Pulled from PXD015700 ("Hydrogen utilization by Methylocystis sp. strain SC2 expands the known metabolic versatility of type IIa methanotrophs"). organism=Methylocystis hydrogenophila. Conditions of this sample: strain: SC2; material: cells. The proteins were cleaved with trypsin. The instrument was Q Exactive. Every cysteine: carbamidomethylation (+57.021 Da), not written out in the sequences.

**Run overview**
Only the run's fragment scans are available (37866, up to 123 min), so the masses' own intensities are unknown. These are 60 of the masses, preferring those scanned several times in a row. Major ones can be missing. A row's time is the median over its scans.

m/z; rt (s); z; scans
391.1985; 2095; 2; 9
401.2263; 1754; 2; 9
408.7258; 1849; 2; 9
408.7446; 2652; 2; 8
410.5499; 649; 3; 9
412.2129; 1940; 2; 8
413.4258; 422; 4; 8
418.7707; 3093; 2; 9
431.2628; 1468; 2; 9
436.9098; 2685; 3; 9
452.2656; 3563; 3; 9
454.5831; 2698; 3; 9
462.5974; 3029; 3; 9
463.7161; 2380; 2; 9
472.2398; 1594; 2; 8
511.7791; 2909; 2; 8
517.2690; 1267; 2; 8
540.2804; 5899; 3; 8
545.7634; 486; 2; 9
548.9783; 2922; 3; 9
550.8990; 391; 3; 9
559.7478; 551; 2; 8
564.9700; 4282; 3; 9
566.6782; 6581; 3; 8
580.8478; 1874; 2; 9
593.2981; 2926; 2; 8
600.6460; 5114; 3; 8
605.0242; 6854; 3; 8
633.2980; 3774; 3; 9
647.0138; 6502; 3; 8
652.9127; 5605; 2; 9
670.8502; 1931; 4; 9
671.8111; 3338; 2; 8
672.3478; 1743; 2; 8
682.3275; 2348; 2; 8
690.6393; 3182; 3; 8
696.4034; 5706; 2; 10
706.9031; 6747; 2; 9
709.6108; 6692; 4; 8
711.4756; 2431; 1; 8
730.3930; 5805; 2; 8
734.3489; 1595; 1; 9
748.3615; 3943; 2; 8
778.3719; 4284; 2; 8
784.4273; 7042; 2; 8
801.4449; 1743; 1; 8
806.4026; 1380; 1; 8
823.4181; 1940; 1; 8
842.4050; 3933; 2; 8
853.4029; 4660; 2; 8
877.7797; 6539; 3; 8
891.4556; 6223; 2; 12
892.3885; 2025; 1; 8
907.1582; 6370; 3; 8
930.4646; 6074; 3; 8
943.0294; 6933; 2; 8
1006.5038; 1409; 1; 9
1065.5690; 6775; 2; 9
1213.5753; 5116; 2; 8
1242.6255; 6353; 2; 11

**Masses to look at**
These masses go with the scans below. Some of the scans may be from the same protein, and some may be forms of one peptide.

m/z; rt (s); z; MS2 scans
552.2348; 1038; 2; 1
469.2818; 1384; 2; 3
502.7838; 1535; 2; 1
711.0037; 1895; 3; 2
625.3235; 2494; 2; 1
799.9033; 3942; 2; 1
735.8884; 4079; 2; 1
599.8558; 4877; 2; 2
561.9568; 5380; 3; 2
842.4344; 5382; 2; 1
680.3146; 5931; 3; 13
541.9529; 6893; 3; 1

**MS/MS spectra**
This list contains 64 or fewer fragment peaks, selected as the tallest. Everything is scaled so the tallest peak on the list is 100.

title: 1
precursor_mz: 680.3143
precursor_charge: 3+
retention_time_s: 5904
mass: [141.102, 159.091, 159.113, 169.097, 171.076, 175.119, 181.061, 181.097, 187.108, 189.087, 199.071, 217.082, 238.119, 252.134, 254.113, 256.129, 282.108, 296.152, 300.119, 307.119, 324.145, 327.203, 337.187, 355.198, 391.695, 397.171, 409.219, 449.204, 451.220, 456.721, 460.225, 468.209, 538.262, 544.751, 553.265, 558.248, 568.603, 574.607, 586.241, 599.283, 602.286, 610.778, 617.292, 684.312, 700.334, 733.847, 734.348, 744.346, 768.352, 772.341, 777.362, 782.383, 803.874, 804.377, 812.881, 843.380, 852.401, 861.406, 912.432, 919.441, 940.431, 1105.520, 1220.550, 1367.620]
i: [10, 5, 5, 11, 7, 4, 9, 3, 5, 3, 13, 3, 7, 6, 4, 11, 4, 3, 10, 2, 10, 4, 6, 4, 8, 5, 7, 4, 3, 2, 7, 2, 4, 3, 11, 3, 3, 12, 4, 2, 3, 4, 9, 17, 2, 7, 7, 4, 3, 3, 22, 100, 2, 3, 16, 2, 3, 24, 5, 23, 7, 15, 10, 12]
ID: no confident match

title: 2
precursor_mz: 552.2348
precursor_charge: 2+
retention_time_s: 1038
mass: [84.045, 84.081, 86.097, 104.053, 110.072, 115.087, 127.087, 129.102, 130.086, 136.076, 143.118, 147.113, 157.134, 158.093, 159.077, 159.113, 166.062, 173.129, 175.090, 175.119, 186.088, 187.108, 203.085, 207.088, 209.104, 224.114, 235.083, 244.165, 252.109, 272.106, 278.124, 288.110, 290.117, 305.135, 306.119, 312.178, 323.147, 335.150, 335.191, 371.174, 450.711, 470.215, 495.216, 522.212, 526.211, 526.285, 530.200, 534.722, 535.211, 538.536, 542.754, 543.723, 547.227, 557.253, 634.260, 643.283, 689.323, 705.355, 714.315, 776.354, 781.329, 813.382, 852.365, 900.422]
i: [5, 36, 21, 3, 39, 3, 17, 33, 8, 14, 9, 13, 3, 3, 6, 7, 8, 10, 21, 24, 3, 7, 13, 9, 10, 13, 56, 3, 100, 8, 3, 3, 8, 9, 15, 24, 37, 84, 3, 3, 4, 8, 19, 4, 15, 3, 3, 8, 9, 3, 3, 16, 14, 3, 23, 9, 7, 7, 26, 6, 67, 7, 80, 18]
ID: NHAFSPN[Deamidated]CR
Estimated probability: 98%
Source protein: Uncharacterized protein (F7D13_15590, A0ABX6EKV0, Methylocystis rosea)
Assigned peaks:
- 110.07: Imm-H
- 158.09: y1-NH3
- 175.12: y1
- 209.10: internal-HA
- 224.11: a2
- 235.08: b2-NH3
- 252.11: b2
- 305.14: b3-H2O
- 306.12: b3-NH3
- 323.15: b3
- 335.15: y2
- 470.22: b4
- 495.22: y8 2+
- 530.20: y4-NH3
- 543.72: precursor-NH3 2+
- 547.23: y4
- 634.26: y5
- 781.33: y6
- 852.37: y7

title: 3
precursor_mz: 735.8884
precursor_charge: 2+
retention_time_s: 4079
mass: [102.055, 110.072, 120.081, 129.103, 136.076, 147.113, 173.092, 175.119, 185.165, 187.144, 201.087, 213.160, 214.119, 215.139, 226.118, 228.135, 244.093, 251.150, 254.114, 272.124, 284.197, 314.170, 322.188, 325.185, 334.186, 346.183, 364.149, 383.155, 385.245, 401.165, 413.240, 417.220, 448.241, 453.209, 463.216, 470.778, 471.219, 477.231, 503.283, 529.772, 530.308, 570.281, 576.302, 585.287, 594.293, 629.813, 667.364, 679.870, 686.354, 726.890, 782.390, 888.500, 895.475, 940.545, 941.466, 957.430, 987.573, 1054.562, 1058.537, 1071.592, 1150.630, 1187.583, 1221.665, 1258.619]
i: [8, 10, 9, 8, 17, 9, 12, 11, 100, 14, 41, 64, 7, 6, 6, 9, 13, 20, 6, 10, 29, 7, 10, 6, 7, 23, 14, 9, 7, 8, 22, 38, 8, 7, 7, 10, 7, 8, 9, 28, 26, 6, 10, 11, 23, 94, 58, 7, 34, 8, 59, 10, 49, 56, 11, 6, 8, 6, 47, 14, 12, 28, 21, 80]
ID: VIAEYLDHLAGGGR
Estimated probability: 99%
Source protein: Glutathione S-transferase (F7D13_15610, A0ABX6EMI8, Methylocystis rosea)
Assigned peaks:
- 102.06: Imm-E
- 110.07: Imm-H
- 136.08: Imm-Y
- 175.12: y1
- 185.17: a2
- 213.16: b2
- 251.15: internal-HL
- 284.20: b3
- 314.17: internal-IAE
- 322.19: internal-HLA
- 334.19: y7 2+
- 346.18: y4
- 364.15: internal-AEY
- 385.25: a4
- 413.24: b4
- 417.22: y5
- 448.24: y9 2+
- 477.23: internal-IAEY
- 529.77: y10 2+
- 530.31: y6
- 576.30: b5
- 585.29: y11-H2O 2+
- 594.29: y11 2+
- 629.81: y12 2+
- 667.36: y7
- 686.35: y13 2+
- 726.89: precursor-H2O 2+
- 782.39: y8
- 895.48: y9
- 941.47: b8
- 1054.56: b9
- 1058.54: y10
- 1187.58: y11
- 1258.62: y12
Looks chimeric with: EAAEMPNLIEVQK, charge 2, m/z 736.38; its peaks: y1 147.11, b2 201.09, b3 272.12, b4 401.17, y4 503.28, y8 940.55, y9 1071.59

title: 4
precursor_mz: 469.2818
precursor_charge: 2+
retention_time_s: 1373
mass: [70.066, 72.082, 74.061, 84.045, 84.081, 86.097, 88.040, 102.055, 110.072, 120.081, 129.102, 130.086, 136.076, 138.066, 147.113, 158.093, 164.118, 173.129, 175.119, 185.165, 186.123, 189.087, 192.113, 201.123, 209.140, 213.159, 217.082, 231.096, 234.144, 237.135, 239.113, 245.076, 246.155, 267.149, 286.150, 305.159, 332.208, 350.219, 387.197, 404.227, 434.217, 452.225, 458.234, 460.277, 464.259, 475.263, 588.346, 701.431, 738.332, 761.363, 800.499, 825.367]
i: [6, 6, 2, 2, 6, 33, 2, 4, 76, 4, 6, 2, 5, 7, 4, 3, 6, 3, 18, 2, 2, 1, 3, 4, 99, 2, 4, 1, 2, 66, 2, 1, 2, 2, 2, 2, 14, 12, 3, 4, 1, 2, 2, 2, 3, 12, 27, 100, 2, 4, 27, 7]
ID: HVIIATGAR
Estimated probability: 99%
Source protein: Dihydrolipoyl dehydrogenase (lpdA, A0A3G8M5E5, Methylocystis rosea)
Assigned peaks:
- 72.08: Imm-V
- 74.06: Imm-T
- 86.10: Imm-L/I
- 110.07: Imm-H
- 158.09: y1-NH3
- 175.12: y1
- 185.17: internal-VI-CO
- 209.14: a2
- 213.16: internal-VI
- 237.14: b2
- 246.16: y2
- 286.15: y3-NH3
- 332.21: b3-H2O
- 350.22: b3
- 387.20: y4-NH3
- 404.23: y4
- 458.23: y5-NH3
- 460.28: precursor-H2O 2+
- 475.26: y5
- 588.35: y6
- 701.43: y7
- 800.50: y8

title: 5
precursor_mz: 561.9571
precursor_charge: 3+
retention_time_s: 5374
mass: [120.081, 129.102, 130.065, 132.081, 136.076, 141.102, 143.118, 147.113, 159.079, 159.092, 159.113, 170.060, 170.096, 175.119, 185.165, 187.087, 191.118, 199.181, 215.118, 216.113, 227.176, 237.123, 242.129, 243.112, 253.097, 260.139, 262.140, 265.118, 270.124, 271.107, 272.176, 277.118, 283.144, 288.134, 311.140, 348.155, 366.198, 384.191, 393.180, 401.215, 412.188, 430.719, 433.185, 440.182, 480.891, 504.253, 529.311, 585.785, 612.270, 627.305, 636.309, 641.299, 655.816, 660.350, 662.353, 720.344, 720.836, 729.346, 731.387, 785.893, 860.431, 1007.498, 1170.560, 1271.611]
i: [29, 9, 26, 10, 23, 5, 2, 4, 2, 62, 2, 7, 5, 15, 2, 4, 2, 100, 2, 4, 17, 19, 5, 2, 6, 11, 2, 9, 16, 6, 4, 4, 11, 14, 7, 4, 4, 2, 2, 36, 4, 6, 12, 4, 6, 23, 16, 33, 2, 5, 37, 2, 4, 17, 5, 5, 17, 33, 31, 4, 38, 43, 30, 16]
ID: LIWTYFEAMKPER
Estimated probability: 99%
Source protein: a variant or close relative of Dihydrolipoyl dehydrogenase (lpdA, A0A3G8M5E5, Methylocystis rosea)
Assigned peaks:
- 120.08: Imm-F
- 136.08: Imm-Y
- 159.09: Imm-W
- 175.12: y1
- 199.18: a2
- 227.18: b2
- 237.12: internal-TY-CO
- 260.14: internal-WT-CO
- 265.12: internal-TY
- 270.12: internal-WT-H2O
- 277.12: internal-FE
- 283.14: internal-YF-CO
- 288.13: internal-WT
- 311.14: internal-YF
- 348.16: internal-FEA
- 366.20: y6 2+
- 384.19: y3-NH3
- 401.22: y3
- 412.19: internal-TYF
- 430.72: y7 2+
- 440.18: internal-YFE
- 504.25: y8 2+
- 529.31: y4
- 585.79: y9 2+
- 627.31: y10-H2O 2+
- 636.31: y10 2+
- 660.35: y5
- 720.34: y11-H2O 2+
- 720.84: y11-NH3 2+
- 729.35: y11 2+
- 731.39: y6
- 785.89: y12 2+
- 860.43: y7
- 1007.50: y8
- 1170.56: y9
- 1271.61: y10

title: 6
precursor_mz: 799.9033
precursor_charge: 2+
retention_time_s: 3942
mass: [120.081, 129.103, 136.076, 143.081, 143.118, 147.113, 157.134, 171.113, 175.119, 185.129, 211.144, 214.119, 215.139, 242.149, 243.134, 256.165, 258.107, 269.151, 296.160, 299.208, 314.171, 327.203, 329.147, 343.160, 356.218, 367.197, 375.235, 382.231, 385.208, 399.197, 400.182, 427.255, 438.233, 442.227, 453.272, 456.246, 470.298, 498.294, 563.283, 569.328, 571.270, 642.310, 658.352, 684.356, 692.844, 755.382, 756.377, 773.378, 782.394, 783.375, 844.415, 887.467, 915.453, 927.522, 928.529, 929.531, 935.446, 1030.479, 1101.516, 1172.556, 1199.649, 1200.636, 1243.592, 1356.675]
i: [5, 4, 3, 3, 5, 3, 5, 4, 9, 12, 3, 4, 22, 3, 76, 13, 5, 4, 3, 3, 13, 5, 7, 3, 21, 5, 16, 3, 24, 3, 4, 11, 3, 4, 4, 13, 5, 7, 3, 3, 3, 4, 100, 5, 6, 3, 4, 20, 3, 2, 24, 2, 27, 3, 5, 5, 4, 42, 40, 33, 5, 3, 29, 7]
ID: IEIAAADAADPADSLR
Estimated probability: 99%
Source protein: Glutathione S-transferase (F7D13_15610, A0ABX6EMI8, Methylocystis rosea)
Assigned peaks:
- 143.08: internal-AA
- 157.13: internal-IA-CO
- 175.12: y1
- 185.13: internal-IA
- 214.12: internal-AAA
- 215.14: a2
- 243.13: b2
- 256.17: internal-IAA
- 258.11: internal-AAD
- 296.16: internal-EIA-H2O
- 314.17: internal-EIA
- 327.20: internal-IAAA
- 329.15: internal-AAAD
- 356.22: b3
- 375.24: y3
- 385.21: internal-EIAA
- 427.26: b4
- 470.30: a5
- 498.29: b5
- 569.33: b6
- 658.35: y6
- 684.36: b7
- 773.38: y7
- 844.42: y8
- 915.45: y9
- 1030.48: y10
- 1101.52: y11
- 1172.56: y12
- 1243.59: y13
- 1356.68: y14

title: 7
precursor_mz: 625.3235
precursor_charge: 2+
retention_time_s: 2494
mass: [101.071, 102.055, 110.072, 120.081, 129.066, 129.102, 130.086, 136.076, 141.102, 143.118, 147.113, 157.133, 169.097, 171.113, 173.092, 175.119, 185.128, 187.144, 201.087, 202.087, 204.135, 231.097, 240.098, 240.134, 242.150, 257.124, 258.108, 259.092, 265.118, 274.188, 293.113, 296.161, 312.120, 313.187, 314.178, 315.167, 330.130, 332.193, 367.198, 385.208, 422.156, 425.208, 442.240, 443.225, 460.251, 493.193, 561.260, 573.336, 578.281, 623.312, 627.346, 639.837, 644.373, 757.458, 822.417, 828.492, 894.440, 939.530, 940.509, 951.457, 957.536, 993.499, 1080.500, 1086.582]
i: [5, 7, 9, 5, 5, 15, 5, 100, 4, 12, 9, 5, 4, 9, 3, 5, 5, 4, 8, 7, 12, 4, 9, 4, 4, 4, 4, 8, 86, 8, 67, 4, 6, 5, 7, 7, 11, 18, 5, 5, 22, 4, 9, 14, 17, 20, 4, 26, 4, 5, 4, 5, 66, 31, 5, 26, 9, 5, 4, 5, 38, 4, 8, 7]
ID: YEEAIALQQGK
Estimated probability: 99%
Source protein: Glutathione S-transferase (F7D13_15610, A0ABX6EMI8, Methylocystis rosea)
Assigned peaks:
- 101.07: Imm-Q
- 102.06: Imm-E
- 129.10: y1-H2O
- 130.09: y1-NH3
- 136.08: Imm-Y
- 147.11: y1
- 157.13: internal-AI-CO
- 173.09: internal-EA-CO
- 185.13: internal-AI
- 201.09: internal-EA
- 204.14: y2
- 231.10: internal-EE-CO
- 242.15: internal-LQ
- 257.12: internal-QQ
- 259.09: internal-EE
- 265.12: a2
- 293.11: b2
- 312.12: internal-EEA-H2O
- 313.19: internal-ALQ
- 314.18: y6-NH3 2+
- 315.17: y3-NH3
- 330.13: internal-EEA
- 332.19: y3
- 385.21: internal-EAIA
- 422.16: b3
- 442.24: y4-H2O
- 443.23: y4-NH3
- 460.25: y4
- 493.19: b4
- 573.34: y5
- 627.35: y6-NH3
- 644.37: y6
- 757.46: y7
- 828.49: y8
- 939.53: y9-H2O
- 940.51: y9-NH3
- 957.54: y9
- 1086.58: y10

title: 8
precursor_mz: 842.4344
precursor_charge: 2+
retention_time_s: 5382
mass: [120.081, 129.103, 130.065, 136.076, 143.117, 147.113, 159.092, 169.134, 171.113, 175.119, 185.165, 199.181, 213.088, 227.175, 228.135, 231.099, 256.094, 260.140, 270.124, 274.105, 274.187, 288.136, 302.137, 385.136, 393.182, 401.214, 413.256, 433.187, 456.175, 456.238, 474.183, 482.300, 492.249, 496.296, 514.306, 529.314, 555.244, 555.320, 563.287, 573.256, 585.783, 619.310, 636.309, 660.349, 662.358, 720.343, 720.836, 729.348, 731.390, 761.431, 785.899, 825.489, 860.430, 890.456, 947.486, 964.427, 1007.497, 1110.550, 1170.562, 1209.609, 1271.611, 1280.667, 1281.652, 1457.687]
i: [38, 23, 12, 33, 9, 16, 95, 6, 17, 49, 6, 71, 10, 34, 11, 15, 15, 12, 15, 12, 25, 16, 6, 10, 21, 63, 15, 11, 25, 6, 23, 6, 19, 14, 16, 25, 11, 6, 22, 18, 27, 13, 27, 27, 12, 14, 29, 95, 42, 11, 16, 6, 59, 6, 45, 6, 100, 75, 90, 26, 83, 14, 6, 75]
Same neutral mass as scan 5, at another charge and at about the same time. Recurring here: that scan's y7, y8, y9, y9 2+, y10, y10 2+, y11 2+ and y12 2+.
ID: LIWTYFEAMKPER
Estimated probability: 99%
Source protein: a variant or close relative of Dihydrolipoyl dehydrogenase (lpdA, A0A3G8M5E5, Methylocystis rosea)
Assigned peaks:
- 120.08: Imm-F
- 136.08: Imm-Y
- 159.09: Imm-W
- 175.12: y1
- 199.18: a2
- 227.18: b2
- 260.14: internal-WT-CO
- 270.12: internal-WT-H2O
- 288.14: internal-WT
- 401.21: y3
- 413.26: b3
- 496.30: b4-H2O
- 514.31: b4
- 529.31: y4
- 585.78: y9 2+
- 636.31: y10 2+
- 660.35: y5
- 720.34: y11-H2O 2+
- 720.84: y11-NH3 2+
- 729.35: y11 2+
- 731.39: y6
- 785.90: y12 2+
- 860.43: y7
- 1007.50: y8
- 1170.56: y9
- 1271.61: y10
- 1457.69: y11

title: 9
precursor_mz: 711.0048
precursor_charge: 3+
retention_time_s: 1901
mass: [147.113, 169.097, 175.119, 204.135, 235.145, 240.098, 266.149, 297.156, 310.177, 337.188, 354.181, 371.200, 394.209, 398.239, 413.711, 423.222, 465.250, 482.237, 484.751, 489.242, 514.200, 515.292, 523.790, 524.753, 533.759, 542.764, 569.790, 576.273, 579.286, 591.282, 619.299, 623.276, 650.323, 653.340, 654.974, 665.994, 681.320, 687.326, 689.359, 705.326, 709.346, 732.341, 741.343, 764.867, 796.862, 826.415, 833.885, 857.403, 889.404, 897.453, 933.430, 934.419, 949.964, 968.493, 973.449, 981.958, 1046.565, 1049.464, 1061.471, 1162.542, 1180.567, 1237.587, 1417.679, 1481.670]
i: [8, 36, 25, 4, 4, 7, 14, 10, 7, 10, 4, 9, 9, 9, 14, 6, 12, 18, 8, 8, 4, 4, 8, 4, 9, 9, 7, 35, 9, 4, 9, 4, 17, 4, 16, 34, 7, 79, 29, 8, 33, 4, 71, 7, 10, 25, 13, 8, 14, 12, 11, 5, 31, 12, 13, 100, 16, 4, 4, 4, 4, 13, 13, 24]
ID: no peptide assigned

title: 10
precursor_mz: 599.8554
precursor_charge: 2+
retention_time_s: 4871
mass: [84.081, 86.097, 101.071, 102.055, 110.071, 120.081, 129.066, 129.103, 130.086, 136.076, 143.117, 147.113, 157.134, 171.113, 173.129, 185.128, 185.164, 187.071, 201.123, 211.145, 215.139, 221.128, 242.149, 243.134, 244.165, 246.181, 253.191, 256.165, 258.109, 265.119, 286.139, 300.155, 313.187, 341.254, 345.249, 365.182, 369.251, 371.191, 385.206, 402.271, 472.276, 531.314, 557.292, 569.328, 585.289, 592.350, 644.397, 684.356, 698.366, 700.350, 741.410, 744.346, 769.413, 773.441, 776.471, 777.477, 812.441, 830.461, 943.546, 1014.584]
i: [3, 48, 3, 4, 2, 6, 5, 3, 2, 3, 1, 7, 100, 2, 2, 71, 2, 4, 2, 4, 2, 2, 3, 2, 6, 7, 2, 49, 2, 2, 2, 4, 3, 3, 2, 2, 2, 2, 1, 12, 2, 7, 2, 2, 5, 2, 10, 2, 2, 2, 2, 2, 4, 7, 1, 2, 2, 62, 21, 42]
ID: AIALGELEGVVK
Estimated probability: 99%
Source protein: Dihydrolipoyl dehydrogenase (lpdA, A0A3G8M5E5, Methylocystis rosea)
Assigned peaks:
- 84.08: Imm-K-NH3
- 86.10: Imm-L/I
- 102.06: Imm-E
- 129.10: y1-H2O
- 130.09: y1-NH3
- 143.12: internal-LG-CO
- 147.11: y1
- 157.13: a2
- 171.11: internal-LG
- 185.13: b2
- 187.07: internal-GE
- 215.14: internal-EL-CO
- 242.15: internal-ALG
- 243.13: internal-EL
- 246.18: y2
- 256.17: b3
- 286.14: internal-EGV
- 300.16: internal-LGE
- 341.25: a4
- 345.25: y3
- 369.25: b4
- 371.19: internal-ALGE
- 385.21: internal-EGVV
- 402.27: y4
- 472.28: y9 2+
- 531.31: y5
- 644.40: y6
- 773.44: y7
- 830.46: y8
- 943.55: y9
- 1014.58: y10

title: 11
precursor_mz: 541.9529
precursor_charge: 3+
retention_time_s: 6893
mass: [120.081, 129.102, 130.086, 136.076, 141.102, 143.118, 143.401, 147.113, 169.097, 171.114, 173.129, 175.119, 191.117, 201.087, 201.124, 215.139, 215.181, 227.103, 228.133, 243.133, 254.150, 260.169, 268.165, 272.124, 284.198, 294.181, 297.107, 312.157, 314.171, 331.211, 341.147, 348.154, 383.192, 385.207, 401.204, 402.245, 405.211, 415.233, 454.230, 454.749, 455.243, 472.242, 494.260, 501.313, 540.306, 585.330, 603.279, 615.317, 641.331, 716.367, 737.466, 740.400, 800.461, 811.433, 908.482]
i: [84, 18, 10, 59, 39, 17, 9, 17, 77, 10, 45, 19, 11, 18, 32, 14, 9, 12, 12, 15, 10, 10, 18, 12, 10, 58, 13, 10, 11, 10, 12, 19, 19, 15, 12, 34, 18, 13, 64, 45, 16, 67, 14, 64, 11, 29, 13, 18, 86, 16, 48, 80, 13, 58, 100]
ID: not identified

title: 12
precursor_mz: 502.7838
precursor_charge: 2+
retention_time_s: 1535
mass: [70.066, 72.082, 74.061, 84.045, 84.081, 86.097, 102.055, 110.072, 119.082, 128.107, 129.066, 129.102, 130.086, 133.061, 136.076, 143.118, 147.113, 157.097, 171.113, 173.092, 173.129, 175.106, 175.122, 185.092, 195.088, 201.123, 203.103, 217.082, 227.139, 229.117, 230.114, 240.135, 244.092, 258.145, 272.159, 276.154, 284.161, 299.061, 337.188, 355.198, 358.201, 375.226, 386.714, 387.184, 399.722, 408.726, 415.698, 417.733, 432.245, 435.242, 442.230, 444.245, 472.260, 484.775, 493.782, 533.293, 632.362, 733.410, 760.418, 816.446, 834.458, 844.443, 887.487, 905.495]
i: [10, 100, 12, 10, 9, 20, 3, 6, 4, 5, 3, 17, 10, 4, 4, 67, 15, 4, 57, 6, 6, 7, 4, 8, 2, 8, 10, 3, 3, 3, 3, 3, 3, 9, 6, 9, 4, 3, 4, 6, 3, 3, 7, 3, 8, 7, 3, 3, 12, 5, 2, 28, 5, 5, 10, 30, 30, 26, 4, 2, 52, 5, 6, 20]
ID: VATTVTGVEK
Estimated probability: 99%
Source protein: Dihydrolipoyl dehydrogenase (lpdA, A0A3G8M5E5, Methylocystis rosea)
Assigned peaks:
- 72.08: Imm-V
- 74.06: Imm-T
- 84.05: Imm-E-H2O
- 84.08: Imm-K-NH3
- 102.06: Imm-E
- 129.10: y1-H2O
- 130.09: y1-NH3
- 143.12: a2
- 147.11: y1
- 157.10: internal-GV
- 171.11: b2
- 173.09: internal-AT
- 173.13: internal-TV-CO
- 175.11: internal-TT-CO
- 185.09: internal-TT-H2O
- 201.12: internal-TV
- 203.10: internal-TT
- 229.12: internal-VE
- 258.15: y2-H2O
- 272.16: b3
- 276.15: y2
- 355.20: b4-H2O
- 358.20: y3-NH3
- 375.23: y3
- 408.73: y8-H2O 2+
- 417.73: y8 2+
- 432.25: y4
- 444.25: y9-H2O 2+
- 493.78: precursor-H2O 2+
- 533.29: y5
- 632.36: y6
- 733.41: y7
- 816.45: y8-H2O
- 834.46: y8
- 887.49: y9-H2O
- 905.50: y9

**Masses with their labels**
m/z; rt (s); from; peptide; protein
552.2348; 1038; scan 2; NHAFSPN[Deamidated]CR; Uncharacterized protein (A0ABX6EKV0)
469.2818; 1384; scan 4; HVIIATGAR; lpdA
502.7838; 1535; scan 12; VATTVTGVEK; lpdA
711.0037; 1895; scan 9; not assigned; -
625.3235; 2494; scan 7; YEEAIALQQGK; Glutathione S-transferase (A0ABX6EMI8)
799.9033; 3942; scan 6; IEIAAADAADPADSLR; Glutathione S-transferase (A0ABX6EMI8)
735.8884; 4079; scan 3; VIAEYLDHLAGGGR; Glutathione S-transferase (A0ABX6EMI8)
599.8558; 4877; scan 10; AIALGELEGVVK; lpdA
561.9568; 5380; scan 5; LIWTYFEAMKPER; a variant or close relative of lpdA
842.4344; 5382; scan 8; LIWTYFEAMKPER; a variant or close relative of lpdA
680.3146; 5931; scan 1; not assigned; -
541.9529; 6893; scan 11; not assigned; -

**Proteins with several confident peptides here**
- Scans 3, 6 and 7: 3 peptides of Glutathione S-transferase (F7D13_15610, A0ABX6EMI8, Methylocystis rosea). These scans cover residues 29-44, 68-81 and 123-133 of its 198 residues.
- Scans 4, 5, 8, 10 and 12: 4 peptides of Dihydrolipoyl dehydrogenase (lpdA, A0A3G8M5E5, Methylocystis rosea) or of its close relatives.